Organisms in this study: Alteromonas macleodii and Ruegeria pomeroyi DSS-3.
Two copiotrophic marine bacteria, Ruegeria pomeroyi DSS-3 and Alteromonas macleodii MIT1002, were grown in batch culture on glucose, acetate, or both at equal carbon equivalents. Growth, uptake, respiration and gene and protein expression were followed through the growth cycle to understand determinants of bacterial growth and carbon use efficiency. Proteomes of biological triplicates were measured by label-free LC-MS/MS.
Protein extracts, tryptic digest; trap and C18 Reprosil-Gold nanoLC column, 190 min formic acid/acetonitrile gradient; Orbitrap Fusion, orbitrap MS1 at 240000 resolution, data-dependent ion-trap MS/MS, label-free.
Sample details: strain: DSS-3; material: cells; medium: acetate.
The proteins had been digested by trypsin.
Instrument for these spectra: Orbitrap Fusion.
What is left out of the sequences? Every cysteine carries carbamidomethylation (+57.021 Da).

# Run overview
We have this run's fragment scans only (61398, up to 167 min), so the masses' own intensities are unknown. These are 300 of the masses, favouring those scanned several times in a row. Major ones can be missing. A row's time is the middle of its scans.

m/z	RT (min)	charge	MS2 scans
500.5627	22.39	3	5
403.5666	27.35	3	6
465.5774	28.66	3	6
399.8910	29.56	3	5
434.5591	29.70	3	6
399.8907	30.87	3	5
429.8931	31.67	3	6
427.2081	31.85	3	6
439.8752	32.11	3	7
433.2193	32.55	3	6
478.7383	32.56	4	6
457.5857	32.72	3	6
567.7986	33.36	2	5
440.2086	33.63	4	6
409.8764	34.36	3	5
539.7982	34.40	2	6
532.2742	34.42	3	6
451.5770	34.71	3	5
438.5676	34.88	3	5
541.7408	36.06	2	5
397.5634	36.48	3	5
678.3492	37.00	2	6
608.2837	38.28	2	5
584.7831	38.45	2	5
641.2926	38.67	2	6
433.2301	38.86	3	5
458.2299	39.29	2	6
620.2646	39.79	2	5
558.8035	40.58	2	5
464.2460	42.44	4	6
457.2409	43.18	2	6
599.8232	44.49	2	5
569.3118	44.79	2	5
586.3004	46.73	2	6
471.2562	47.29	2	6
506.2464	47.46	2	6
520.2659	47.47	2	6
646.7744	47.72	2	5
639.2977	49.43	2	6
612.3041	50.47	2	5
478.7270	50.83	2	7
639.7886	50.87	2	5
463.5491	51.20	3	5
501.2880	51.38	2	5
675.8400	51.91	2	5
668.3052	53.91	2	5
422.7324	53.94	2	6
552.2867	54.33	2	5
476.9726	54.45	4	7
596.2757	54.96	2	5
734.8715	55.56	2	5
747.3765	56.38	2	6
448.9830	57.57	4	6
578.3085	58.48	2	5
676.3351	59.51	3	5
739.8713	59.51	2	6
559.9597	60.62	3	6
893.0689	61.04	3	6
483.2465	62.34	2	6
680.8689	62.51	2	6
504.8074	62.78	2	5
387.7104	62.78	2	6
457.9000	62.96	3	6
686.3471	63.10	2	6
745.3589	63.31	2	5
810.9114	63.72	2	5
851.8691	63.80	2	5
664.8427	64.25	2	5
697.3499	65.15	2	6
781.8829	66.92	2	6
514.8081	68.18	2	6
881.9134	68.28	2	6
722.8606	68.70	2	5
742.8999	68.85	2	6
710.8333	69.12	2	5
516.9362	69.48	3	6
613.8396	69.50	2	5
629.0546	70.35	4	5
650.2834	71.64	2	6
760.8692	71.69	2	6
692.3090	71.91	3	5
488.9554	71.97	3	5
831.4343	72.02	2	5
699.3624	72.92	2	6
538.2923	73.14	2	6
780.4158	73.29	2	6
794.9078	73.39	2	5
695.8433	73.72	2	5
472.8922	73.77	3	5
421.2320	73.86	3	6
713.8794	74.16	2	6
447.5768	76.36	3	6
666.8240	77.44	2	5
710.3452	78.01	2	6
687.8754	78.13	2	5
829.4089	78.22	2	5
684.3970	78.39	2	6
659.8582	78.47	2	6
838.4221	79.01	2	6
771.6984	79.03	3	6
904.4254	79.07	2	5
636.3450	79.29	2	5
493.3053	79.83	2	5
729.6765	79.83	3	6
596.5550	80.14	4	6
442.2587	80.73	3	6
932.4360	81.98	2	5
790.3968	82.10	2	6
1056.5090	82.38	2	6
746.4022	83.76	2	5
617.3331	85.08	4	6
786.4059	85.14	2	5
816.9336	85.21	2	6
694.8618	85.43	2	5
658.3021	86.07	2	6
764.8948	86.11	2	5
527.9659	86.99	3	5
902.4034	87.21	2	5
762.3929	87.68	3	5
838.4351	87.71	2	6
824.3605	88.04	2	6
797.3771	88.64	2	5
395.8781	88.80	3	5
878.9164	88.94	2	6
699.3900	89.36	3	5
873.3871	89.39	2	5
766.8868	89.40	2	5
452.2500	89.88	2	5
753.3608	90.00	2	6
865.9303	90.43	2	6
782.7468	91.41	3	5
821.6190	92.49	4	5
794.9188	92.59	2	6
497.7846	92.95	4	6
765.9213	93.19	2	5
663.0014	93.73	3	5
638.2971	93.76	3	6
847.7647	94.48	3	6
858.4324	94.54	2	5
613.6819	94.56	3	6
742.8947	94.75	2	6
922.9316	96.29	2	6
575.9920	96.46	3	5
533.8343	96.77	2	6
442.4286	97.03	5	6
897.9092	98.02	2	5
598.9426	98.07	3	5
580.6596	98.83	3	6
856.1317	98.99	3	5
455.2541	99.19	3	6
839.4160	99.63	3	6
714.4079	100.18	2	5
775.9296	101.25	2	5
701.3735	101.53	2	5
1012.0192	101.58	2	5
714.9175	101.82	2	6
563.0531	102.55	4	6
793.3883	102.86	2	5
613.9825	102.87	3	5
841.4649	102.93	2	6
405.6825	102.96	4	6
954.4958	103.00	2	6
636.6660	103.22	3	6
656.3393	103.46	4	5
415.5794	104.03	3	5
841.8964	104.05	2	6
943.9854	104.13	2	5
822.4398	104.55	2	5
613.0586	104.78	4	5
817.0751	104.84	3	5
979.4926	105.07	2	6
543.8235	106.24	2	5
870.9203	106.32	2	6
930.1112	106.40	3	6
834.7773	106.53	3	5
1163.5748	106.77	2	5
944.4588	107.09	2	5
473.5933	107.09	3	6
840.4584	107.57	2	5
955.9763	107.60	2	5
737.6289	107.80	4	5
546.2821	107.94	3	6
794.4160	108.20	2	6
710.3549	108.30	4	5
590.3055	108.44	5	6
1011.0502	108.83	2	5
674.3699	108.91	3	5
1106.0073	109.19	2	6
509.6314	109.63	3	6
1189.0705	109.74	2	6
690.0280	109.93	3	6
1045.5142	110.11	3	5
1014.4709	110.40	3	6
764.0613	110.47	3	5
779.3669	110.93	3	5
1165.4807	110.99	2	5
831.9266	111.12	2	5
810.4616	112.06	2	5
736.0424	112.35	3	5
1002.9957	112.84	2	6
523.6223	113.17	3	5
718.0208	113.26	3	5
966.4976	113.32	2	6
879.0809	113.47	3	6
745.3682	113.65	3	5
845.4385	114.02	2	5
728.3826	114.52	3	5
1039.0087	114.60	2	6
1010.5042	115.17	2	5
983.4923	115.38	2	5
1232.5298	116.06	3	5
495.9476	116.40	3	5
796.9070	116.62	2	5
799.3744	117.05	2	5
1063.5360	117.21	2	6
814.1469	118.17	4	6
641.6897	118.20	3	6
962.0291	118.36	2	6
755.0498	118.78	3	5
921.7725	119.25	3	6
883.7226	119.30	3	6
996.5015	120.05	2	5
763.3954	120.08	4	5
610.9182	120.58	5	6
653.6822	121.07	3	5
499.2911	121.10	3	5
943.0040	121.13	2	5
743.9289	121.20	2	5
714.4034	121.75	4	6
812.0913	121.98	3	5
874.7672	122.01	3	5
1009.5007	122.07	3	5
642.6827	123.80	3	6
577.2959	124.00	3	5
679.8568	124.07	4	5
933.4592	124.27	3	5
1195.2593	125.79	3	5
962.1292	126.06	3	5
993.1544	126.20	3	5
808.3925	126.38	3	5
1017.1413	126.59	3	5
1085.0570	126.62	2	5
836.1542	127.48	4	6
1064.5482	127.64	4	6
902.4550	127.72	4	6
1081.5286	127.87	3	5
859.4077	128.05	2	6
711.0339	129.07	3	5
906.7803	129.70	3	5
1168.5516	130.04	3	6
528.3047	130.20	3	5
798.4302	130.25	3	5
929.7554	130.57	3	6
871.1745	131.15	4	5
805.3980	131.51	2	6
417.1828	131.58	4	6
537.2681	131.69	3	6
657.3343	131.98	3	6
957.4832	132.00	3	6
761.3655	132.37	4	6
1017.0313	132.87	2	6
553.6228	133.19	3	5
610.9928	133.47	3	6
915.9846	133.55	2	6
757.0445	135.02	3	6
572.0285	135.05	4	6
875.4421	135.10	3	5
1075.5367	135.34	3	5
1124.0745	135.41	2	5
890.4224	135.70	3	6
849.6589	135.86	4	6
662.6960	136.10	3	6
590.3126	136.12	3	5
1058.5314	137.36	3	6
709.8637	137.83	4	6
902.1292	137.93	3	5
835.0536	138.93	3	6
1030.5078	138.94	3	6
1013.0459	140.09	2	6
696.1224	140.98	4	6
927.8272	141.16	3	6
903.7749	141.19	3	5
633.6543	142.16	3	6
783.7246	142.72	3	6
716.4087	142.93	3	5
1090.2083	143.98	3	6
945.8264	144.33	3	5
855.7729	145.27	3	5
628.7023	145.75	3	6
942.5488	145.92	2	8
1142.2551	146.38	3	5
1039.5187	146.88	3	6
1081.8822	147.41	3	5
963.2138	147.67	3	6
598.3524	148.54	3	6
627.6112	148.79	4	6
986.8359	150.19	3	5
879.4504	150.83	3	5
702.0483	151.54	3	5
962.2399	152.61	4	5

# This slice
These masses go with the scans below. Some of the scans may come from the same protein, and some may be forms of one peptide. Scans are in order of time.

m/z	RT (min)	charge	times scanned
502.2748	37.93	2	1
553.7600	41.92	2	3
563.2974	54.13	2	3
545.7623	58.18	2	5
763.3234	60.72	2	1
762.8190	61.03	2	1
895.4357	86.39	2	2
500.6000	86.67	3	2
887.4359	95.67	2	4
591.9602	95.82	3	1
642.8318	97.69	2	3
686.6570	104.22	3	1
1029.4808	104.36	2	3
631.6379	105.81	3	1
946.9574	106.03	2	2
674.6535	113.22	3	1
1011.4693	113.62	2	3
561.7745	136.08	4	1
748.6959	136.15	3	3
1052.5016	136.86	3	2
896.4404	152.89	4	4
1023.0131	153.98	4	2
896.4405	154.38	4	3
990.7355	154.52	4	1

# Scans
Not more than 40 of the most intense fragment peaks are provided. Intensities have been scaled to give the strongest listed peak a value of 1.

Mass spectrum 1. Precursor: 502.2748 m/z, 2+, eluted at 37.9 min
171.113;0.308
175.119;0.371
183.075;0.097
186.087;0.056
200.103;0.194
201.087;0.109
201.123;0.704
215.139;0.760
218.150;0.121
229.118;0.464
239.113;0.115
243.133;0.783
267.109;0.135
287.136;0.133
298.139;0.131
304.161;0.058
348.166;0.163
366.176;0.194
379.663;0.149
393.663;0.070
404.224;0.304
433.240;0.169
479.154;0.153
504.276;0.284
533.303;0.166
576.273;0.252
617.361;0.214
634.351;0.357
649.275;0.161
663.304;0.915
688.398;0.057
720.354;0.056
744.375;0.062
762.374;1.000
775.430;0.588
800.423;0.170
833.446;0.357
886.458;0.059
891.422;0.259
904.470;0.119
Interpretation: VESALASQAK [99%]
From: Peptide methionine sulfoxide reductase MsrA (msrA-1, Q5LWG7)
Explained peaks: 201.123 is a2 | 218.150 is y2 | 229.118 is b2 | 287.136 is internal-ASQ | 298.139 is b3-H2O | 433.240 is y4 | 504.276 is y5 | 617.361 is y6 | 688.398 is y7 | 775.430 is y8 | 886.458 is y9-H2O | 904.470 is y9

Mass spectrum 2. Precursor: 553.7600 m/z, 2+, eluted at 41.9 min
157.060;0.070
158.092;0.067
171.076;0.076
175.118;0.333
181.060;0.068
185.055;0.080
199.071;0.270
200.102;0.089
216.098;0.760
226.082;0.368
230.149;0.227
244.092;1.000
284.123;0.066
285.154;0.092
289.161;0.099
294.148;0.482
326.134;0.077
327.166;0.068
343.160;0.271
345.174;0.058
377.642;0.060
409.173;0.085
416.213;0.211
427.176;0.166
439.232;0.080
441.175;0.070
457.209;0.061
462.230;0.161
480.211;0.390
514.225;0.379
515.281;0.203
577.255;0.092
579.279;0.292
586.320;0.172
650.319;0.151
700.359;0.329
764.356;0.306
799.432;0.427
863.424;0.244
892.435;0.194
Interpretation: NEVNAVADM(+15.99)K [99%]
From: Bacterial extracellular solute-binding protein, family 7 (SPO3665, Q5LM98)
Explained peaks: 216.098 is a2 | 226.082 is b2-H2O | 230.149 is y2-CH4SO | 244.092 is b2 | 285.154 is internal-VNA | 294.148 is y2 | 326.134 is b3-NH3 | 343.160 is b3 | 345.174 is y3-CH4SO | 409.173 is y3 | 416.213 is y4-CH4SO | 457.209 is b4 | 480.211 is y4 | 515.281 is y5-CH4SO | 579.279 is y5 | 586.320 is y6-CH4SO | 650.319 is y6 | 700.359 is y7-CH4SO | 764.356 is y7 | 799.432 is y8-CH4SO | 863.424 is y8

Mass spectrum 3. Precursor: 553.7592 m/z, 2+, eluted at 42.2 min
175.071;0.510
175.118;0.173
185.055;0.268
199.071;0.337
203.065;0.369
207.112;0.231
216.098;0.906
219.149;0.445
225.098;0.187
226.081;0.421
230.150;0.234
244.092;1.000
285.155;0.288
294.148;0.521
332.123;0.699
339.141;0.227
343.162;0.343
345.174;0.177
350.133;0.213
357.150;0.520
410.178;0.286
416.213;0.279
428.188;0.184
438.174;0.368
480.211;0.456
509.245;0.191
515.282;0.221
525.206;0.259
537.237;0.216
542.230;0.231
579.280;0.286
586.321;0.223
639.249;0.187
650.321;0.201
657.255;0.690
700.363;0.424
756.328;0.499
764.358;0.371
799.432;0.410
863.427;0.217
Same precursor as scan 2 and at about the same time. Shared peaks include scan 2's b2, b3, y2, y4, y5, y6, y7 and y8.
Interpretation: NEVNAVADM(+15.99)K [99%]
From: Bacterial extracellular solute-binding protein, family 7 (SPO3665, Q5LM98)
Explained peaks: 216.098 is a2 | 226.081 is b2-H2O | 230.150 is y2-CH4SO | 244.092 is b2 | 285.155 is internal-VNA | 294.148 is y2 | 343.162 is b3 | 345.174 is y3-CH4SO | 416.213 is y4-CH4SO | 480.211 is y4 | 515.282 is y5-CH4SO | 579.280 is y5 | 586.321 is y6-CH4SO | 650.321 is y6 | 700.363 is y7-CH4SO | 764.358 is y7 | 799.432 is y8-CH4SO | 863.427 is y8

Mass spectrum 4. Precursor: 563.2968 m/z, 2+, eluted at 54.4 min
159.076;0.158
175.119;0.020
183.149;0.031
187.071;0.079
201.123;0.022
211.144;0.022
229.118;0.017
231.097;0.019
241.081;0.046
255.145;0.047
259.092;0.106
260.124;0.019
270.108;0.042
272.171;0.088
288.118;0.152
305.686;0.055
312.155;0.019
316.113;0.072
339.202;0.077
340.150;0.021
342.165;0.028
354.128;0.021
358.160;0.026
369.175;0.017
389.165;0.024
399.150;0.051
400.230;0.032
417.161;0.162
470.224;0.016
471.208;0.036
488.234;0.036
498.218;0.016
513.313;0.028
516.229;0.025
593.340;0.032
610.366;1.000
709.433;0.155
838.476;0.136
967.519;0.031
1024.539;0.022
Interpretation: TGEEVPIQPR [99%]
From: Integration host factor subunit alpha (ihfA, Q5LQJ4)
Explained peaks: 159.076 is b2 | 175.119 is y1 | 183.149 is internal-PI-CO | 187.071 is internal-GE | 201.123 is internal-EV-CO | 211.144 is internal-PI | 229.118 is internal-EV | 231.097 is internal-EE-CO | 241.081 is internal-EE-H2O | 255.145 is y2-NH3 | 259.092 is internal-EE | 260.124 is a3 | 270.108 is b3-H2O | 272.171 is y2 | 288.118 is b3 | 305.686 is y5++ | 316.113 is internal-GEE | 339.202 is internal-PIQ | 340.150 is internal-EEV-H2O | 358.160 is internal-EEV | 389.165 is a4 | 399.150 is b4-H2O | 400.230 is y3 | 417.161 is b4 | 488.234 is a5 | 498.218 is b5-H2O | 513.313 is y4 | 516.229 is b5 | 593.340 is y5-NH3 | 610.366 is y5 | 709.433 is y6 | 838.476 is y7 | 967.519 is y8 | 1024.539 is y9

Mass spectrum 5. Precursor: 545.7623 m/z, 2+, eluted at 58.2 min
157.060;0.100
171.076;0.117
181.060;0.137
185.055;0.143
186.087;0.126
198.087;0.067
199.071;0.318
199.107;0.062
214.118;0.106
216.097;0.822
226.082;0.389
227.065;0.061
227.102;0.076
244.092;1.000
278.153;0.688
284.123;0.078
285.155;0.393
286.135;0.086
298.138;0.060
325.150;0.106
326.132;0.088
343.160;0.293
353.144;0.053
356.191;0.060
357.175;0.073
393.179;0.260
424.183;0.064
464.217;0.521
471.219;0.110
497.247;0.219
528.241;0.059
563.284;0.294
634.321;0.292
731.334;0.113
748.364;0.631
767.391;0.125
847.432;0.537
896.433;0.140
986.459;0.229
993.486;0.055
Compared with scan 3, this peptide measures about 15.99 Da lighter. Shared peaks include scan 3's b2 and b3. Moved by the same mass: scan 3's y2 to 278.153, y4 to 464.217, y5 to 563.284, y6 to 634.321, y7 to 748.364.
Interpretation: NEVNAVADMK [99%]
From: Bacterial extracellular solute-binding protein, family 7 (SPO3665, Q5LM98)
Explained peaks: 186.087 is internal-NA | 214.118 is internal-VN | 216.097 is a2 | 226.082 is b2-H2O | 227.065 is b2-NH3 | 244.092 is b2 | 278.153 is y2 | 285.155 is internal-VNA | 325.150 is b3-H2O | 326.132 is b3-NH3 | 343.160 is b3 | 356.191 is internal-NAVA | 357.175 is internal-AVAD | 393.179 is y3 | 464.217 is y4 | 528.241 is b5 | 563.284 is y5 | 634.321 is y6 | 731.334 is y7-NH3 | 748.364 is y7 | 847.432 is y8

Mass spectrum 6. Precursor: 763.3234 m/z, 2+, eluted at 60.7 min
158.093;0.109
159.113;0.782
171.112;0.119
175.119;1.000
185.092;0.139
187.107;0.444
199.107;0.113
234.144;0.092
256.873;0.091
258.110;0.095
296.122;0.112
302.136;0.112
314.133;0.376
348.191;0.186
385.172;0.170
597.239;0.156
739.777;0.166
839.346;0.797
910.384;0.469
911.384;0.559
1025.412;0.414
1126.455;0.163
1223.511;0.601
Interpretation: SVDPTDAGGQFCDR at M+1 [99%]
From: Peptide methionine sulfoxide reductase MsrA (msrA-1, Q5LWG7)
Explained peaks: 158.093 is y1-NH3 | 159.113 is a2 | 171.112 is internal-PT-CO | 175.119 is y1 | 187.107 is b2 | 199.107 is internal-PT | 296.122 is internal-DPT-H2O | 302.136 is b3 | 314.133 is internal-DPT | 385.172 is internal-PTDA | 597.239 is y4 | 839.346 is y7 | 910.384 is y8 | 911.384 is y8 13C | 1025.412 is y9 | 1126.455 is y10 | 1223.511 is y11

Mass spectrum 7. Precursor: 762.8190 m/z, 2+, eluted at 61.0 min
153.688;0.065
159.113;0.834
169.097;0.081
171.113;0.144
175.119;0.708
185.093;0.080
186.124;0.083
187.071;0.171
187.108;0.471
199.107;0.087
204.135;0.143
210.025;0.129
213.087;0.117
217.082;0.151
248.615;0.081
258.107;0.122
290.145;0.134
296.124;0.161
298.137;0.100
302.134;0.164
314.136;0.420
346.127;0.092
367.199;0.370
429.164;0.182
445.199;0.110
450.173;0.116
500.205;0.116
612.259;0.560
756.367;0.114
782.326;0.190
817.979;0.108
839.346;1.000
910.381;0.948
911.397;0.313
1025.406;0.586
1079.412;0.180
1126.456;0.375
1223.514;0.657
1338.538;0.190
Interpretation: SVDPTDAGGQFCDR [99%]
From: Peptide methionine sulfoxide reductase MsrA (msrA-1, Q5LWG7)
Explained peaks: 159.113 is a2 | 169.097 is b2-H2O | 171.113 is internal-PT-CO | 175.119 is y1 | 185.093 is internal-DP-CO | 187.071 is internal-DA | 187.108 is b2 | 199.107 is internal-PT | 213.087 is internal-DP | 217.082 is internal-TD | 290.145 is y2 | 296.124 is internal-DPT-H2O | 302.134 is b3 | 314.136 is internal-DPT | 429.164 is internal-DPTD | 450.173 is y3 | 612.259 is y11++ | 782.326 is y6 | 839.346 is y7 | 910.381 is y8 | 1025.406 is y9 | 1126.456 is y10 | 1223.514 is y11 | 1338.538 is y12

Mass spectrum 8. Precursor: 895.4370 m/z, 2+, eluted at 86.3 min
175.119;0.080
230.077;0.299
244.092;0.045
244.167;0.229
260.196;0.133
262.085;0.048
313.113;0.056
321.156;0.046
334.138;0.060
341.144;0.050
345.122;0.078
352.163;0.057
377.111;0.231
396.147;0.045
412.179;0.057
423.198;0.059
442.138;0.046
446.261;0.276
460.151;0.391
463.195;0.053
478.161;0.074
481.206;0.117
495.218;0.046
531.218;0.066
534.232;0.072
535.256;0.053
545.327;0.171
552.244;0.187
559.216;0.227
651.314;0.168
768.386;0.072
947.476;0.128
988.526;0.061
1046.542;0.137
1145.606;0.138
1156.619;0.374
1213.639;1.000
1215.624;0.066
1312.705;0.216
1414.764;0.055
Interpretation: DGGM(+15.99)TVGPASDQLVGELK [99%]
From: Bacterial extracellular solute-binding protein, family 7 (SPO3665, Q5LM98)
Explained peaks: 230.077 is b3 | 244.092 is internal-DQ | 260.196 is y2 | 262.085 is internal-GGM(+15.99) | 313.113 is b4-CH4SO | 377.111 is b4 | 446.261 is y4 | 460.151 is b5-H2O | 478.161 is b5 | 545.327 is y5 | 559.216 is b6-H2O | 988.526 is y9 | 1156.619 is y11 | 1213.639 is y12 | 1312.705 is y13

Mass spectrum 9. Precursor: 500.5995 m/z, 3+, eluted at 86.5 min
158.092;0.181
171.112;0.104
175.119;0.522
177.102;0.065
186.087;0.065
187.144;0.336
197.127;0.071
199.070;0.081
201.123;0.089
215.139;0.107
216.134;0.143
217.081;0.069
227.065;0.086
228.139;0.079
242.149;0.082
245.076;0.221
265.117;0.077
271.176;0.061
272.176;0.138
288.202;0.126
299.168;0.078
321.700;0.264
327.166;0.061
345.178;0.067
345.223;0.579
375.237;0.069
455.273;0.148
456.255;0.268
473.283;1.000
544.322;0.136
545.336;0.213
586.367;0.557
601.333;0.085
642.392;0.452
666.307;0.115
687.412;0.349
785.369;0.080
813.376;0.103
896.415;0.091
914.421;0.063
Interpretation: SKEYTGFTLQGLR [99%]
From: Bacterial extracellular solute-binding protein, family 7 (SPO3665, Q5LM98)
Explained peaks: 158.092 is y1-NH3 | 171.112 is internal-GL | 175.119 is y1 | 186.087 is internal-QG | 187.144 is internal-TL-CO | 197.127 is internal-TL-H2O | 215.139 is internal-TL | 216.134 is b2 | 242.149 is internal-LQ | 265.117 is internal-YT | 271.176 is y2-NH3 | 288.202 is y2 | 299.168 is internal-LQG | 327.166 is b3-H2O | 345.178 is b3 | 345.223 is y3 | 455.273 is y4-H2O | 456.255 is y4-NH3 | 473.283 is y4 | 586.367 is y5 | 666.307 is b6 | 687.412 is y6 | 813.376 is b7 | 896.415 is b8-H2O | 914.421 is b8

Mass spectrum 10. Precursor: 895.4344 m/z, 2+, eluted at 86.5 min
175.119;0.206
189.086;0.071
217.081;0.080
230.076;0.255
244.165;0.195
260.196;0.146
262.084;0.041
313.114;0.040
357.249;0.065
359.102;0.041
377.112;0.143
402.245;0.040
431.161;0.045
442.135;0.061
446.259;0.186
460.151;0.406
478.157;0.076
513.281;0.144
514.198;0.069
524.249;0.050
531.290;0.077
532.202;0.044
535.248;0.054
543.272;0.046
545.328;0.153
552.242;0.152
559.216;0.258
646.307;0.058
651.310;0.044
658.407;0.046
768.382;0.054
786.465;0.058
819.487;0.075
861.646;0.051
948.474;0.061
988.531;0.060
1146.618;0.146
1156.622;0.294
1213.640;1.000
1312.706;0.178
The same precursor as scan 8 and at about the same time. Shared peaks include that scan's b5, y2, y4, y5, y9, y11, y12 and y13.
Interpretation: DGGM(+15.99)TVGPASDQLVGELK [99%]
From: Bacterial extracellular solute-binding protein, family 7 (SPO3665, Q5LM98)
Explained peaks: 230.076 is b3 | 260.196 is y2 | 262.084 is internal-GGM(+15.99) | 313.114 is b4-CH4SO | 359.102 is b4-H2O | 377.112 is b4 | 446.259 is y4 | 460.151 is b5-H2O | 478.157 is b5 | 545.328 is y5 | 559.216 is b6-H2O | 658.407 is y6 | 786.465 is y7 | 988.531 is y9 | 1156.622 is y11 | 1213.640 is y12 | 1312.706 is y13

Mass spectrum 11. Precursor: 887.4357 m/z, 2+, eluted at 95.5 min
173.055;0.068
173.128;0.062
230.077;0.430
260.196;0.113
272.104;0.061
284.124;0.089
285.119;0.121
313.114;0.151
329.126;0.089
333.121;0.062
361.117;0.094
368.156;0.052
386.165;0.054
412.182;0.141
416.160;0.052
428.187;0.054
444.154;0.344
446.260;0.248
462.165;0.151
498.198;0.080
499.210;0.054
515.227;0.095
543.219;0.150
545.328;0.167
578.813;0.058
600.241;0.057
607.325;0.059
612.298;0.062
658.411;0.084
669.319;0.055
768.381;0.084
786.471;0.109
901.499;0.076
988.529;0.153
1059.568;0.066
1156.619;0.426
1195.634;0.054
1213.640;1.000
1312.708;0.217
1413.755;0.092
Relative to scan 10, this peptide measures about 16.00 Da lighter. The peaks in common include scan 10's y4, y5, y6, y7, y9, y11, y12 and y13. Shifted by that mass: scan 10's b4 to 361.117, b5 to 462.165.
Interpretation: DGGMTVGPASDQLVGELK [99%]
From: Bacterial extracellular solute-binding protein, family 7 (SPO3665, Q5LM98)
Explained peaks: 173.055 is b2 | 230.077 is b3 | 260.196 is y2 | 333.121 is a4 | 361.117 is b4 | 444.154 is b5-H2O | 446.260 is y4 | 462.165 is b5 | 499.210 is internal-PASDQ | 543.219 is b6-H2O | 545.328 is y5 | 578.813 is y11++ | 600.241 is b7-H2O | 607.325 is y12++ | 612.298 is internal-PASDQL | 658.411 is y6 | 786.471 is y7 | 901.499 is y8 | 988.529 is y9 | 1059.568 is y10 | 1156.619 is y11 | 1195.634 is y12-H2O | 1213.640 is y12 | 1312.708 is y13 | 1413.755 is y14

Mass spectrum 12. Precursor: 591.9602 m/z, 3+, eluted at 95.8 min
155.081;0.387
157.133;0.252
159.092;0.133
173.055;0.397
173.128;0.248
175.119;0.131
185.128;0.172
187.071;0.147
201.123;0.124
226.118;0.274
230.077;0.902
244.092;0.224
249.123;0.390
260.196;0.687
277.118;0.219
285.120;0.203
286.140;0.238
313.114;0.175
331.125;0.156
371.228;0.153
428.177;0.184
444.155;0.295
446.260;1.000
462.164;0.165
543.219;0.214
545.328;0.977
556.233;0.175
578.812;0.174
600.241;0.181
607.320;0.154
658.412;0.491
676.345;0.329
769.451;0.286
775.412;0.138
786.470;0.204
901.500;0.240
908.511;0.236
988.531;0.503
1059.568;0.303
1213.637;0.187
The same neutral mass as scan 11, in a different charge state and at about the same time. Recurring here: that scan's y6, y7, y8, y9, y10, y11++, y12 and y12++.
Interpretation: DGGMTVGPASDQLVGELK [98%]
From: Bacterial extracellular solute-binding protein, family 7 (SPO3665, Q5LM98)
Explained peaks: 155.081 is internal-GP | 173.055 is b2 | 173.128 is internal-TV-CO | 187.071 is internal-GE | 201.123 is internal-TV | 226.118 is internal-GPA | 230.077 is b3 | 244.092 is internal-DQ | 260.196 is y2 | 286.140 is internal-VGE | 313.114 is internal-SDQ-H2O | 331.125 is internal-SDQ | 371.228 is y3-H2O | 444.155 is b5-H2O | 446.260 is y4 | 462.164 is b5 | 543.219 is b6-H2O | 545.328 is y5 | 578.812 is y11++ | 600.241 is b7-H2O | 607.320 is y12++ | 658.412 is y6 | 769.451 is y7-NH3 | 786.470 is y7 | 901.500 is y8 | 988.531 is y9 | 1059.568 is y10 | 1213.637 is y12

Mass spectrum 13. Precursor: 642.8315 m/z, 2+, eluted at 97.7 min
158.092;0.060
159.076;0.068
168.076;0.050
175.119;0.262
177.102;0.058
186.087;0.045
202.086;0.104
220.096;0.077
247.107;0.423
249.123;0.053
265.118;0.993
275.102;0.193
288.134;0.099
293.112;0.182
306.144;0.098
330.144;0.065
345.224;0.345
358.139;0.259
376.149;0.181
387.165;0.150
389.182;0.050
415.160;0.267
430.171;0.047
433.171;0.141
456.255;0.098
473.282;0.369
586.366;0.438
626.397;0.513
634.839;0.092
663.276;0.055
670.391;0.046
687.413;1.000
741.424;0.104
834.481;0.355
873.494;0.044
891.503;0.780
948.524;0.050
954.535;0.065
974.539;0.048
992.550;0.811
Compared with scan 9, this peptide measures about 215.13 Da lighter. Shared peaks include scan 9's y1, y3, y4, y5 and y6.
Interpretation: EYTGFTLQGLR [99%]
From: Bacterial extracellular solute-binding protein, family 7 (SPO3665, Q5LM98)
Explained peaks: 158.092 is y1-NH3 | 159.076 is internal-TG | 175.119 is y1 | 186.087 is internal-QG | 249.123 is internal-FT | 265.118 is a2 | 275.102 is b2-H2O | 288.134 is internal-TGF-H2O | 293.112 is b2 | 306.144 is internal-TGF | 345.224 is y3 | 376.149 is b3-H2O | 433.171 is b4-H2O | 456.255 is y4-NH3 | 473.282 is y4 | 586.366 is y5 | 670.391 is y6-NH3 | 687.413 is y6 | 834.481 is y7 | 873.494 is y8-H2O | 891.503 is y8 | 974.539 is y9-H2O | 992.550 is y9

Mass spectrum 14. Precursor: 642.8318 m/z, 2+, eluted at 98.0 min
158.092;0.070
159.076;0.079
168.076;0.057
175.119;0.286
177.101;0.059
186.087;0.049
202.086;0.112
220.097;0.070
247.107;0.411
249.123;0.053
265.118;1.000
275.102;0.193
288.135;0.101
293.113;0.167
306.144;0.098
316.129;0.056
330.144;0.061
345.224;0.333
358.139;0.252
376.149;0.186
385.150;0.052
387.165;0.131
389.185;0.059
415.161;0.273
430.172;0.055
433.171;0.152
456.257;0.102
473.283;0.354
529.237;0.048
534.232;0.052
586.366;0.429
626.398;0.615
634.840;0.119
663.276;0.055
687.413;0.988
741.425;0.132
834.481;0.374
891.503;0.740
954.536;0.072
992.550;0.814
Same precursor as scan 13 and at about the same time. Shared peaks include that scan's y1, y3, y4, y5, y6, y7, y8 and y9.
Interpretation: EYTGFTLQGLR [99%]
From: Bacterial extracellular solute-binding protein, family 7 (SPO3665, Q5LM98)
Explained peaks: 158.092 is y1-NH3 | 159.076 is internal-TG | 175.119 is y1 | 186.087 is internal-QG | 249.123 is internal-FT | 265.118 is a2 | 275.102 is b2-H2O | 288.135 is internal-TGF-H2O | 293.113 is b2 | 306.144 is internal-TGF | 345.224 is y3 | 376.149 is b3-H2O | 433.171 is b4-H2O | 456.257 is y4-NH3 | 473.283 is y4 | 586.366 is y5 | 687.413 is y6 | 834.481 is y7 | 891.503 is y8 | 992.550 is y9

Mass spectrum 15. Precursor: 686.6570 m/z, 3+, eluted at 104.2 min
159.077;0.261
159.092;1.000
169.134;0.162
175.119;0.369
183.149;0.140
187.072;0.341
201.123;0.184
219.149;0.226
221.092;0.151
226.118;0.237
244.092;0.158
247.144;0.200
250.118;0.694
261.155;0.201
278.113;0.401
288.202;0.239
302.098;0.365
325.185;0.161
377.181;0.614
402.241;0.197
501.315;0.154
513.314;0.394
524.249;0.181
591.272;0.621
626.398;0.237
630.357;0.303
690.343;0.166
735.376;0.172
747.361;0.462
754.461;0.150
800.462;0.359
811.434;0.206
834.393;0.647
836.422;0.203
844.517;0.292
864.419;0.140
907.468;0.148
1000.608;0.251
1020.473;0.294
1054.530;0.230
Interpretation: NYVFVNSDVWSGVSDQNK [99%]
From: Bacterial extracellular solute-binding protein, family 7 (SPO3665, Q5LM98)
Explained peaks: 159.092 is W immonium | 219.149 is internal-VF-CO | 244.092 is internal-DQ | 247.144 is internal-VF | 250.118 is a2 | 261.155 is y2 | 278.113 is b2 | 377.181 is b3 | 524.249 is b4 | 591.272 is y5 | 690.343 is y6 | 747.361 is y7 | 834.393 is y8 | 1020.473 is y9

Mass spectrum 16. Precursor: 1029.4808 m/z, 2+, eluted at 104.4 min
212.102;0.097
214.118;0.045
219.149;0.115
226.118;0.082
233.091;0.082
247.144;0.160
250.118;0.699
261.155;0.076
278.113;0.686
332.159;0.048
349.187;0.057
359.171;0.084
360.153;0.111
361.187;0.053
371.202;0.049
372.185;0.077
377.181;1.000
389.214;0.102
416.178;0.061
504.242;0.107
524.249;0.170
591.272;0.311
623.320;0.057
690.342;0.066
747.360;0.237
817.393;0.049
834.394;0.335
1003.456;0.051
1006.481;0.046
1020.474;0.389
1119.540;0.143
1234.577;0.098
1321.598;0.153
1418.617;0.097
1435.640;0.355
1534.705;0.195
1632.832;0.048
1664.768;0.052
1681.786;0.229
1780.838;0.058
The same neutral mass as scan 15, at another charge and at about the same time. Recurring here: that scan's b3, b4, y2, y5, y6, y7, y8 and y9.
Interpretation: NYVFVNSDVWSGVSDQNK [99%]
From: Bacterial extracellular solute-binding protein, family 7 (SPO3665, Q5LM98)
Explained peaks: 214.118 is internal-VN | 219.149 is internal-VF-CO | 247.144 is internal-VF | 250.118 is a2 | 261.155 is y2 | 278.113 is b2 | 349.187 is a3 | 359.171 is b3-H2O | 360.153 is b3-NH3 | 361.187 is internal-FVN | 371.202 is y3-H2O | 372.185 is y3-NH3 | 377.181 is b3 | 389.214 is y3 | 416.178 is internal-VNSD | 504.242 is y4 | 524.249 is b4 | 591.272 is y5 | 623.320 is b5 | 690.342 is y6 | 747.360 is y7 | 834.394 is y8 | 1003.456 is y9-NH3 | 1020.474 is y9 | 1119.540 is y10 | 1234.577 is y11 | 1321.598 is y12 | 1418.617 is y13-NH3 | 1435.640 is y13 | 1534.705 is y14 | 1681.786 is y15 | 1780.838 is y16

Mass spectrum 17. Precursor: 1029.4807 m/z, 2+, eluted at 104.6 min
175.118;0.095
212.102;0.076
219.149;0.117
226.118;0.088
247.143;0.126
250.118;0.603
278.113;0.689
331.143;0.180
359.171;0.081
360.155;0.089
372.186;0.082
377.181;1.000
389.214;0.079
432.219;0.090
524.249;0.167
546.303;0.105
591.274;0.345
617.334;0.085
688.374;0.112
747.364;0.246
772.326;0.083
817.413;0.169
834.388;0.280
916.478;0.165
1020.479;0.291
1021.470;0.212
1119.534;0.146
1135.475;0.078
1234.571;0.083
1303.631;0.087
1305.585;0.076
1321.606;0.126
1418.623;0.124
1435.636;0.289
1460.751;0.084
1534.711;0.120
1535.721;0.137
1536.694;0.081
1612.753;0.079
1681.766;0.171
The same precursor as scan 16 and at about the same time. The peaks in common include that scan's y8, y9, y10, y11, y12, y13, y14 and y15.
Interpretation: NYVFVNSDVWSGVSDQNK [99%]
From: Bacterial extracellular solute-binding protein, family 7 (SPO3665, Q5LM98)
Explained peaks: 219.149 is internal-VF-CO | 247.143 is internal-VF | 250.118 is a2 | 278.113 is b2 | 359.171 is b3-H2O | 360.155 is b3-NH3 | 372.186 is y3-NH3 | 377.181 is b3 | 389.214 is y3 | 524.249 is b4 | 591.274 is y5 | 747.364 is y7 | 834.388 is y8 | 1020.479 is y9 | 1021.470 is b9-NH3 | 1119.534 is y10 | 1234.571 is y11 | 1321.606 is y12 | 1418.623 is y13-NH3 | 1435.636 is y13 | 1534.711 is y14 | 1535.721 is y14 13C | 1536.694 is b14-H2O | 1681.766 is y15

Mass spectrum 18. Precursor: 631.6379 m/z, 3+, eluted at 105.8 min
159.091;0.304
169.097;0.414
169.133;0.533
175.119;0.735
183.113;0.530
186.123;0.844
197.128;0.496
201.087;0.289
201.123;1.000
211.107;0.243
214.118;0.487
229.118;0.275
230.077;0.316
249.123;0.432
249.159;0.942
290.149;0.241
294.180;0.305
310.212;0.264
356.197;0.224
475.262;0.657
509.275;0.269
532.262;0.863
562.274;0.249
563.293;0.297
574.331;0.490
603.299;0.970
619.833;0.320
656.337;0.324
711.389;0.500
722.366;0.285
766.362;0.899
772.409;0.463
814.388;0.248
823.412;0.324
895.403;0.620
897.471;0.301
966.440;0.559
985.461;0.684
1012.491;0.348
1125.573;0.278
Interpretation: NVIQACAGLAEYAGNWR [99%]
From: Bacterial extracellular solute-binding protein, family 7 (SPO3665, Q5LM98)
Explained peaks: 159.091 is W immonium | 175.119 is y1 | 186.123 is a2 | 214.118 is b2 | 509.275 is b5-NH3 | 532.262 is y4 | 603.299 is y5 | 766.362 is y6 | 814.388 is b8 | 895.403 is y7 | 966.440 is y8

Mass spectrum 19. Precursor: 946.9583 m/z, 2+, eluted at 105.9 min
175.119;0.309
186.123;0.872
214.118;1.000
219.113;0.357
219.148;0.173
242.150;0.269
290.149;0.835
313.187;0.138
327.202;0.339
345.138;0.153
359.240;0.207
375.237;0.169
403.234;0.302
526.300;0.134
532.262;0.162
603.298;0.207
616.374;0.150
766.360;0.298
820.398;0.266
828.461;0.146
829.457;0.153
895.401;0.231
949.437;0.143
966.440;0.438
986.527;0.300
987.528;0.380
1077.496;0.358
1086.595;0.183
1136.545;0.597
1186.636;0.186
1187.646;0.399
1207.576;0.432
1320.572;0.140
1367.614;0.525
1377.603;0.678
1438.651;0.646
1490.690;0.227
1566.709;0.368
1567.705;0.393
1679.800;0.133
The same neutral mass as scan 18, at another charge and at about the same time. Recurring here: that scan's b2, y1, y4, y5, y6, y7 and y8.
Interpretation: NVIQACAGLAEYAGNWR [99%]
From: Bacterial extracellular solute-binding protein, family 7 (SPO3665, Q5LM98)
Explained peaks: 175.119 is y1 | 186.123 is a2 | 214.118 is b2 | 242.150 is internal-IQ | 313.187 is internal-IQA | 327.202 is b3 | 526.300 is b5 | 532.262 is y4 | 603.298 is y5 | 766.360 is y6 | 895.401 is y7 | 966.440 is y8 | 1136.545 is y10 | 1207.576 is y11 | 1367.614 is y12 | 1438.651 is y13 | 1566.709 is y14 | 1567.705 is y14 13C | 1679.800 is y15
Another precursor seems to contribute: FVSAADITVGTPDISLAGR (2+, m/z 945.50): 616.374 is y6 | 828.461 is y8 | 986.527 is y10 | 1186.636 is y12

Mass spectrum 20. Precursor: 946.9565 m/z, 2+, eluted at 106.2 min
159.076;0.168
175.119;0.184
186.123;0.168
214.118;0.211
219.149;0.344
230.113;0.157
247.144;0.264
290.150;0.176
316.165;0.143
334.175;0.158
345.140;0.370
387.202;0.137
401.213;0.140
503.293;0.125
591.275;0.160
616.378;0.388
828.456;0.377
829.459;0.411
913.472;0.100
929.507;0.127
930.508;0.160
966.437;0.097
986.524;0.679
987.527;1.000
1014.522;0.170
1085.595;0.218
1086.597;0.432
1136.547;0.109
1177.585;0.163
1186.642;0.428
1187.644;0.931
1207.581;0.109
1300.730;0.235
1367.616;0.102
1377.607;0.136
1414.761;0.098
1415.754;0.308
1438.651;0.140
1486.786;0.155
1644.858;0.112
Same precursor as scan 19 and at about the same time. Recurring here: that scan's b2, y1, y8, y10, y11, y12 and y13.
Interpretation: NVIQACAGLAEYAGNWR [90%]
From: Bacterial extracellular solute-binding protein, family 7 (SPO3665, Q5LM98)
Explained peaks: 175.119 is y1 | 186.123 is a2 | 214.118 is b2 | 966.437 is y8 | 1136.547 is y10 | 1207.581 is y11 | 1367.616 is y12 | 1438.651 is y13
Another precursor seems to contribute: FVSAADITVGTPDISLAGR (2+, m/z 945.50): 247.144 is b2 | 334.175 is b3 | 503.293 is y5 | 591.275 is b6 | 616.378 is y6 | 828.456 is y8 | 929.507 is y9 | 986.524 is y10 | 1085.595 is y11 | 1186.642 is y12

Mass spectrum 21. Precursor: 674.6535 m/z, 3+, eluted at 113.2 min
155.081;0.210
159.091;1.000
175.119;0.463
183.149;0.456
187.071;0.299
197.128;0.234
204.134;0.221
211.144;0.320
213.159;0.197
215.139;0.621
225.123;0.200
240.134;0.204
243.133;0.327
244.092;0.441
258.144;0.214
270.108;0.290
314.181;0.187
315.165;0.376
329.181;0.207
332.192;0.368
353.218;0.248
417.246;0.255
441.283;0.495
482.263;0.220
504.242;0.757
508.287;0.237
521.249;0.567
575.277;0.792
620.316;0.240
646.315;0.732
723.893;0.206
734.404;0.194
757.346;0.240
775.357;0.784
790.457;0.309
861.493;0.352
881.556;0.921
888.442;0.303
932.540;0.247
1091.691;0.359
Interpretation: EIGVTMTSEWLEAAGDQGK [90%]
From: Bacterial extracellular solute-binding protein, family 7 (SPO3665, Q5LM98)
Explained peaks: 159.091 is W immonium | 204.134 is y2 | 215.139 is a2 | 225.123 is b2-H2O | 240.134 is internal-GVT-H2O | 243.133 is b2 | 244.092 is internal-DQ | 258.144 is internal-GVT | 314.181 is y3-H2O | 315.165 is y3-NH3 | 332.192 is y3 | 482.263 is b5-H2O | 504.242 is y5 | 575.277 is y6 | 646.315 is y7 | 757.346 is y8-H2O | 775.357 is y8 | 888.442 is y9

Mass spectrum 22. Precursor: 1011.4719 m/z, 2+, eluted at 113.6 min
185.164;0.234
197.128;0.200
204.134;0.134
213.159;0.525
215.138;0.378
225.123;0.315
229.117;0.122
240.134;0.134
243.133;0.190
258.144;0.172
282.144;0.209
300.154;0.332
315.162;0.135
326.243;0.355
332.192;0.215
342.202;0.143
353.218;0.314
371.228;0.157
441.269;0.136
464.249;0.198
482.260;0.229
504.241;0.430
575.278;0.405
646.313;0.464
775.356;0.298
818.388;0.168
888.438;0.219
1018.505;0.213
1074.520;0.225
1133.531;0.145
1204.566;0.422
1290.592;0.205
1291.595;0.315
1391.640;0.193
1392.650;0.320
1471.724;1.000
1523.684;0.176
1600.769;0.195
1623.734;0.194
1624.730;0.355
The same neutral mass as scan 21, in a different charge state and at about the same time. The peaks in common include that scan's b2, y2, y3, y5, y6, y7, y8 and y9.
Interpretation: EIGVTMTSEWLEAAGDQGK [90%]
From: Bacterial extracellular solute-binding protein, family 7 (SPO3665, Q5LM98)
Explained peaks: 204.134 is y2 | 215.138 is a2 | 225.123 is b2-H2O | 240.134 is internal-GVT-H2O | 243.133 is b2 | 258.144 is internal-GVT | 282.144 is b3-H2O | 300.154 is b3 | 315.162 is y3-NH3 | 332.192 is y3 | 371.228 is internal-IGVT | 482.260 is b5-H2O | 504.241 is y5 | 575.278 is y6 | 646.313 is y7 | 775.356 is y8 | 888.438 is y9 | 1074.520 is y10 | 1290.592 is y12 | 1291.595 is y12 13C | 1391.640 is y13 | 1392.650 is y13 13C | 1623.734 is y15 | 1624.730 is y15 13C

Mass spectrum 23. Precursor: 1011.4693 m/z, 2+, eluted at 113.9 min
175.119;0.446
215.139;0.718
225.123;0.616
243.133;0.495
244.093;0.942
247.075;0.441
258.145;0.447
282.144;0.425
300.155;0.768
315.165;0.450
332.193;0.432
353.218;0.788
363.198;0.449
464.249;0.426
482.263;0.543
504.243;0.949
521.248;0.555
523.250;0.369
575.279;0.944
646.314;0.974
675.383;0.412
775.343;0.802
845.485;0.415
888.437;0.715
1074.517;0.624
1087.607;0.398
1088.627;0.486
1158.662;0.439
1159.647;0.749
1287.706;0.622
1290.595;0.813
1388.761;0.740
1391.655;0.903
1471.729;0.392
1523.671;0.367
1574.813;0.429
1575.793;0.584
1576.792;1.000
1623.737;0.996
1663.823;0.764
The same precursor as scan 22 and at about the same time. Shared peaks include that scan's y5, y6, y7, y9, y10, y12, y13 and y15.
Interpretation: EIGVTMTSEWLEAAGDQGK [90%]
From: Bacterial extracellular solute-binding protein, family 7 (SPO3665, Q5LM98)
Explained peaks: 215.139 is a2 | 225.123 is b2-H2O | 243.133 is b2 | 244.093 is internal-DQ | 258.145 is internal-GVT | 282.144 is b3-H2O | 300.155 is b3 | 315.165 is y3-NH3 | 332.193 is y3 | 482.263 is b5-H2O | 504.243 is y5 | 575.279 is y6 | 646.314 is y7 | 888.437 is y9 | 1074.517 is y10 | 1290.595 is y12 | 1391.655 is y13 | 1623.737 is y15

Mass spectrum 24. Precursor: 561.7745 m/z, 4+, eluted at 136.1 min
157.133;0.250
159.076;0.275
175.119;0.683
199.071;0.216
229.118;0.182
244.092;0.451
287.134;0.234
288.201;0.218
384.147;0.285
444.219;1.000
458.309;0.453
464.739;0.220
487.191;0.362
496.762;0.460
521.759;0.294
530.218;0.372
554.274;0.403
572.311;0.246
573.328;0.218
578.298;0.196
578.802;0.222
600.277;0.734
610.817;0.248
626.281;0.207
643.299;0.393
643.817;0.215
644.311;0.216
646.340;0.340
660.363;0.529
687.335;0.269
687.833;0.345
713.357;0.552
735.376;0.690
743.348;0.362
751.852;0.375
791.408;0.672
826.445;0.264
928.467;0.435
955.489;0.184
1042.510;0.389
Interpretation: NESAQLVESMLNHMSDALVR [99%]
From: Integration host factor subunit alpha (ihfA, Q5LQJ4)
Explained peaks: 159.076 is internal-SA | 175.119 is y1 | 229.118 is internal-VE | 244.092 is b2 | 287.134 is internal-SAQ | 384.147 is b4-H2O | 458.309 is y4 | 464.739 is y8++ | 521.759 is y9++ | 530.218 is b5 | 573.328 is y5 | 578.298 is y10++ | 578.802 is y10++ 13C | 626.281 is b6-NH3 | 643.299 is b6 | 643.817 is y11++ | 660.363 is y6 | 687.335 is y12++ | 687.833 is y12++ 13C | 743.348 is y13-NH3++ | 751.852 is y13++ | 791.408 is y7 | 928.467 is y8 | 1042.510 is y9
Another precursor seems to contribute: DAYHLILEAIDSGIYKPGDR (4+, m/z 562.29): 444.219 is y4 | 487.191 is b4 | 572.311 is y5 | 600.277 is b5 | 713.357 is b6 | 735.376 is y6 | 826.445 is b7 | 955.489 is b8

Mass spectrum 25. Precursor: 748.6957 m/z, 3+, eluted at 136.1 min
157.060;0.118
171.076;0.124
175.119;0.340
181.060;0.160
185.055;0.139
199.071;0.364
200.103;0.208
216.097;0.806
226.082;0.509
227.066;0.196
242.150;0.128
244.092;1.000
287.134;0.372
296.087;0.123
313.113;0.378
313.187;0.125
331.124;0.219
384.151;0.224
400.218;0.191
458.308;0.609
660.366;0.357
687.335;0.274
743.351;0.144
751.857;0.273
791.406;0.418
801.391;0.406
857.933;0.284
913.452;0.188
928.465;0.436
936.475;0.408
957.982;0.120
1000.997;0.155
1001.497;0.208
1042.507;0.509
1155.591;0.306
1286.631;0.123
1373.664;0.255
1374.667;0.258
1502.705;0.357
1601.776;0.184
Same neutral mass as scan 24, at another charge and at about the same time. Recurring here: scan 24's y1, y4, y6, y7, y8, y9, y12++ and y13++.
Interpretation: NESAQLVESMLNHMSDALVR [99%]
From: Integration host factor subunit alpha (ihfA, Q5LQJ4)
Explained peaks: 175.119 is y1 | 200.103 is internal-AQ | 216.097 is a2 | 226.082 is b2-H2O | 227.066 is b2-NH3 | 242.150 is internal-QL | 244.092 is b2 | 287.134 is internal-SAQ | 313.113 is b3-H2O | 313.187 is internal-AQL | 331.124 is b3 | 384.151 is b4-H2O | 400.218 is internal-SAQL | 458.308 is y4 | 660.366 is y6 | 687.335 is y12++ | 751.857 is y13++ | 791.406 is y7 | 801.391 is y14++ | 857.933 is y15++ | 913.452 is y16-NH3++ | 928.465 is y8 | 1000.997 is y18++ | 1001.497 is y18++ 13C | 1042.507 is y9 | 1155.591 is y10 | 1286.631 is y11 | 1373.664 is y12 | 1374.667 is y12 13C | 1502.705 is y13 | 1601.776 is y14

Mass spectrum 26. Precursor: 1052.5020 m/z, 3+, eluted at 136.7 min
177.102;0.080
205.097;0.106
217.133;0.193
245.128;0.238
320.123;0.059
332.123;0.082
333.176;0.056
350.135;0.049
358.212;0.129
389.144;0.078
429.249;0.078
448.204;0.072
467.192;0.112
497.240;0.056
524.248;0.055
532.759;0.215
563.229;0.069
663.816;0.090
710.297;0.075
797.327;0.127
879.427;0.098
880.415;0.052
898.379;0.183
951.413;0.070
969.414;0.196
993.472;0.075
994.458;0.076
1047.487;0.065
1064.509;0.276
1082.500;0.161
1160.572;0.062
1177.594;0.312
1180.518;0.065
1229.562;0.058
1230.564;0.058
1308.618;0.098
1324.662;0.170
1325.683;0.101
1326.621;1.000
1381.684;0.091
Interpretation: LLSGHQNENALFGFDSVPFLATSFDDADK [99%]
From: Bacterial extracellular solute-binding protein, family 7 (SPO3665, Q5LM98)
Explained peaks: 177.102 is internal-FG-CO | 205.097 is internal-FG | 217.133 is internal-PF-CO | 245.128 is internal-PF | 320.123 is internal-GFD | 332.123 is internal-FDS-H2O | 333.176 is y3 | 350.135 is internal-FDS | 358.212 is internal-PFL | 429.249 is internal-PFLA | 448.204 is y4 | 467.192 is internal-FGFD | 497.240 is b9++ | 524.248 is b10-NH3++ | 532.759 is b10++ | 563.229 is y5 | 663.816 is y12++ | 710.297 is y6 | 797.327 is y7 | 879.427 is b8 | 898.379 is y8 | 969.414 is y9 | 993.472 is b9 | 1047.487 is b10-NH3 | 1064.509 is b10 | 1082.500 is y10 | 1160.572 is b11-NH3 | 1177.594 is b11 | 1229.562 is y11 | 1230.564 is y11 13C | 1308.618 is y12-H2O | 1324.662 is b12 | 1326.621 is y12 | 1381.684 is b13

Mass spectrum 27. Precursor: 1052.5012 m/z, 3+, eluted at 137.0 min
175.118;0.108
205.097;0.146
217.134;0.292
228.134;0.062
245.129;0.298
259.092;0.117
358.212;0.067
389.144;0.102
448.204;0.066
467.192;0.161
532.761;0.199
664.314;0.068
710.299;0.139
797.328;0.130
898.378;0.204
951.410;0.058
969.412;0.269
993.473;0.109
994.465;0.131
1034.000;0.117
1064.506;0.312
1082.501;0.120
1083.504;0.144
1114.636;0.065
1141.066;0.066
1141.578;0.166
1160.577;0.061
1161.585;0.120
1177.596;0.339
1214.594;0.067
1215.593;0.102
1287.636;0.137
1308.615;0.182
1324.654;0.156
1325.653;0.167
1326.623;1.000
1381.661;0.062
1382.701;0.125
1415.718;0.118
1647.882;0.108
The same precursor as scan 26 and at about the same time. The peaks in common include scan 26's b13, y4, y6, y7, y8, y9, y10 and y12.
Interpretation: LLSGHQNENALFGFDSVPFLATSFDDADK [90%]
From: Bacterial extracellular solute-binding protein, family 7 (SPO3665, Q5LM98)
Explained peaks: 205.097 is internal-FG | 217.134 is internal-PF-CO | 245.129 is internal-PF | 358.212 is internal-PFL | 448.204 is y4 | 467.192 is internal-FGFD | 532.761 is b10++ | 710.299 is y6 | 797.328 is y7 | 898.378 is y8 | 951.410 is y9-H2O | 969.412 is y9 | 993.473 is b9 | 1064.506 is b10 | 1082.501 is y10 | 1083.504 is y10 13C | 1160.577 is b11-NH3 | 1177.596 is b11 | 1214.594 is b23-H2O++ | 1308.615 is y12-H2O | 1324.654 is b12 | 1325.653 is b12 13C | 1326.623 is y12 | 1381.661 is b13

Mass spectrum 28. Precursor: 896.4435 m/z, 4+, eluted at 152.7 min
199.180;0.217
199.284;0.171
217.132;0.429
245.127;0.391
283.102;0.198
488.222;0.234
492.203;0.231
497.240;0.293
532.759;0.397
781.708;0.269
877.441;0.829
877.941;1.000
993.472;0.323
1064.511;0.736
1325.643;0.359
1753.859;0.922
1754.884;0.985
Compared with scan 26, the neutral mass is about 427.26 Da heavier. The peaks in common include that scan's b9, b9++, b10 and b10++. Shifted by that mass, divided by the ion's charge: that scan's y8 to 1325.643 (y11 here), y12++ to 877.441 (y15++ here).
Interpretation: LLSGHQNENALFGFDSVPFLATSFDDADKLWK [60%]
From: Bacterial extracellular solute-binding protein, family 7 (SPO3665, Q5LM98), if the peptide is right
Explained peaks: 199.180 is a2 | 217.132 is internal-PF-CO | 245.127 is internal-PF | 497.240 is b9++ | 532.759 is b10++ | 877.441 is y15++ | 877.941 is y15++ 13C | 993.472 is b9 | 1064.511 is b10 | 1325.643 is y11

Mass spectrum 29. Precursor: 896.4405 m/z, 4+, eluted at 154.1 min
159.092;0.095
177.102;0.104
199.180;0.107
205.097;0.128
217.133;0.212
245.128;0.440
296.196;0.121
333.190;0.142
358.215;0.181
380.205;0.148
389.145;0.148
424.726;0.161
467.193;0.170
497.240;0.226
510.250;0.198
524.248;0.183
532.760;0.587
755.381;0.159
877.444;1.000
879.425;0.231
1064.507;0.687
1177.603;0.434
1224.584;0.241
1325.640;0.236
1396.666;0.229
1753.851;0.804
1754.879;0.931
Relative to scan 26, this peptide measures about 427.25 Da heavier. Recurring here: that scan's b8, b9++, b10, b10++ and b11. Moved by the same mass, divided by the ion's charge: that scan's y7 to 1224.584 (y10 here), y8 to 1325.640 (y11 here), y9 to 1396.666 (y12 here), y12 to 1753.851 (y15 here), y12++ to 877.444 (y15++ here).
Interpretation: LLSGHQNENALFGFDSVPFLATSFDDADKLWK [90%]
From: Bacterial extracellular solute-binding protein, family 7 (SPO3665, Q5LM98)
Explained peaks: 159.092 is W immonium | 177.102 is internal-FG-CO | 199.180 is a2 | 205.097 is internal-FG | 217.133 is internal-PF-CO | 245.128 is internal-PF | 296.196 is b3-H2O | 333.190 is y2 | 467.193 is internal-FGFD | 497.240 is b9++ | 524.248 is b10-NH3++ | 532.760 is b10++ | 755.381 is y13++ | 877.444 is y15++ | 879.425 is b8 | 1064.507 is b10 | 1177.603 is b11 | 1224.584 is y10 | 1325.640 is y11 | 1396.666 is y12 | 1753.851 is y15

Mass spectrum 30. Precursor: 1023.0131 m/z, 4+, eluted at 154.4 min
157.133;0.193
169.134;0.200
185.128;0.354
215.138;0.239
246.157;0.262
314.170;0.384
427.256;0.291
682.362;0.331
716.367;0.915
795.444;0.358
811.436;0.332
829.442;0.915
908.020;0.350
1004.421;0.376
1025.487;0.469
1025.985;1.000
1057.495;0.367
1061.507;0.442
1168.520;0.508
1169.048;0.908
Interpretation: LAELTGMLPVTIEAAEISQAFATGVADSMISSGSTGYDRK at M+1 [55%]
From: Bacterial extracellular solute-binding protein, family 7 (SPO3665, Q5LM98), if the peptide is right
Explained peaks: 157.133 is a2 | 185.128 is b2 | 215.138 is internal-LT | 314.170 is b3 | 427.256 is b4 | 716.367 is b7 | 811.436 is b8-H2O | 829.442 is b8 | 1025.487 is y20++ | 1025.985 is y20++ 13C | 1057.495 is y10

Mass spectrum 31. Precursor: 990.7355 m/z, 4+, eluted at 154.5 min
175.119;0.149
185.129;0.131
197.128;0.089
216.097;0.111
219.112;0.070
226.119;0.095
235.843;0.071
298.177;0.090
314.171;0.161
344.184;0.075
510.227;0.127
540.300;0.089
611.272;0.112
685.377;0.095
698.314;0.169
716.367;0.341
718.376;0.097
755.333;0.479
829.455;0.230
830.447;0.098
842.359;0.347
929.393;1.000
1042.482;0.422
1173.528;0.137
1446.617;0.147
Interpretation: LAELTGMLPVTIEAAEISQAFATGVADSMISSGSTGYDR [90%]
From: Bacterial extracellular solute-binding protein, family 7 (SPO3665, Q5LM98)
Explained peaks: 175.119 is y1 | 185.129 is b2 | 197.128 is internal-PV | 216.097 is internal-SQ | 219.112 is internal-AF | 298.177 is internal-PVT | 314.171 is b3 | 344.184 is internal-ELT | 510.227 is y4 | 540.300 is internal-PVTIE | 611.272 is y5 | 698.314 is y6 | 716.367 is b7 | 755.333 is y7 | 829.455 is b8 | 842.359 is y8 | 929.393 is y9 | 1042.482 is y10 | 1173.528 is y11 | 1446.617 is y14

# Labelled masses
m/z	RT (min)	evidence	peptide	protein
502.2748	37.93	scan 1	VESALASQAK	msrA-1
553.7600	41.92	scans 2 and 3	NEVNAVADM(+15.99)K	Bacterial extracellular solute-binding protein, family 7 (Q5LM98)
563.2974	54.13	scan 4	TGEEVPIQPR	ihfA
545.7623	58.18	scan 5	NEVNAVADMK	Bacterial extracellular solute-binding protein, family 7 (Q5LM98)
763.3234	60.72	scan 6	SVDPTDAGGQFCDR at M+1	msrA-1
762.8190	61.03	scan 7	SVDPTDAGGQFCDR	msrA-1
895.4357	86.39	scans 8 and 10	DGGM(+15.99)TVGPASDQLVGELK	Bacterial extracellular solute-binding protein, family 7 (Q5LM98)
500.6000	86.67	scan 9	SKEYTGFTLQGLR	Bacterial extracellular solute-binding protein, family 7 (Q5LM98)
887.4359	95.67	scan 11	DGGMTVGPASDQLVGELK	Bacterial extracellular solute-binding protein, family 7 (Q5LM98)
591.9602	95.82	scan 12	DGGMTVGPASDQLVGELK	Bacterial extracellular solute-binding protein, family 7 (Q5LM98)
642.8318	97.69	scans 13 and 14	EYTGFTLQGLR	Bacterial extracellular solute-binding protein, family 7 (Q5LM98)
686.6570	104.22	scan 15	NYVFVNSDVWSGVSDQNK	Bacterial extracellular solute-binding protein, family 7 (Q5LM98)
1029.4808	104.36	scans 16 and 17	NYVFVNSDVWSGVSDQNK	Bacterial extracellular solute-binding protein, family 7 (Q5LM98)
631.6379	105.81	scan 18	NVIQACAGLAEYAGNWR	Bacterial extracellular solute-binding protein, family 7 (Q5LM98)
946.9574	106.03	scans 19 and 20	NVIQACAGLAEYAGNWR	Bacterial extracellular solute-binding protein, family 7 (Q5LM98)
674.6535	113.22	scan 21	EIGVTMTSEWLEAAGDQGK	Bacterial extracellular solute-binding protein, family 7 (Q5LM98)
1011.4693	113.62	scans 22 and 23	EIGVTMTSEWLEAAGDQGK	Bacterial extracellular solute-binding protein, family 7 (Q5LM98)
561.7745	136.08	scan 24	NESAQLVESMLNHMSDALVR	ihfA
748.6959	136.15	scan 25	NESAQLVESMLNHMSDALVR	ihfA
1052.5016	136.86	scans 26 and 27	LLSGHQNENALFGFDSVPFLATSFDDADK	Bacterial extracellular solute-binding protein, family 7 (Q5LM98)
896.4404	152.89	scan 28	LLSGHQNENALFGFDSVPFLATSFDDADKLWK (uncertain)	Bacterial extracellular solute-binding protein, family 7 (Q5LM98), if the peptide is right
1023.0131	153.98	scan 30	LAELTGMLPVTIEAAEISQAFATGVADSMISSGSTGYDRK at M+1 (uncertain)	Bacterial extracellular solute-binding protein, family 7 (Q5LM98), if the peptide is right
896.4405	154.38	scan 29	LLSGHQNENALFGFDSVPFLATSFDDADKLWK	Bacterial extracellular solute-binding protein, family 7 (Q5LM98)
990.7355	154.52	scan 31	LAELTGMLPVTIEAAEISQAFATGVADSMISSGSTGYDR	Bacterial extracellular solute-binding protein, family 7 (Q5LM98)

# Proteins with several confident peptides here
- Scans 1, 6 and 7: 2 peptides of Peptide methionine sulfoxide reductase MsrA (msrA-1, Q5LWG7). These scans cover residues 107-120 and 134-143 of its 220 residues.
- Scans 2, 3, 5, 8, 9, 10, 11, 12, 13, 14, 15, 16, 17, 18, 19, 20, 21, 22, 23, 26, 27, 29 and 31: 10 peptides of Bacterial extracellular solute-binding protein, family 7 (SPO3665, Q5LM98). These scans cover residues 88-119, 151-160, 174-212 and 231-315 of its 324 residues. Scans 28 and 30 may belong here too.
- Scans 4, 24 and 25: 2 peptides of Integration host factor subunit alpha (ihfA, Q5LQJ4). These scans cover residues 24-43 and 70-79 of its 100 residues.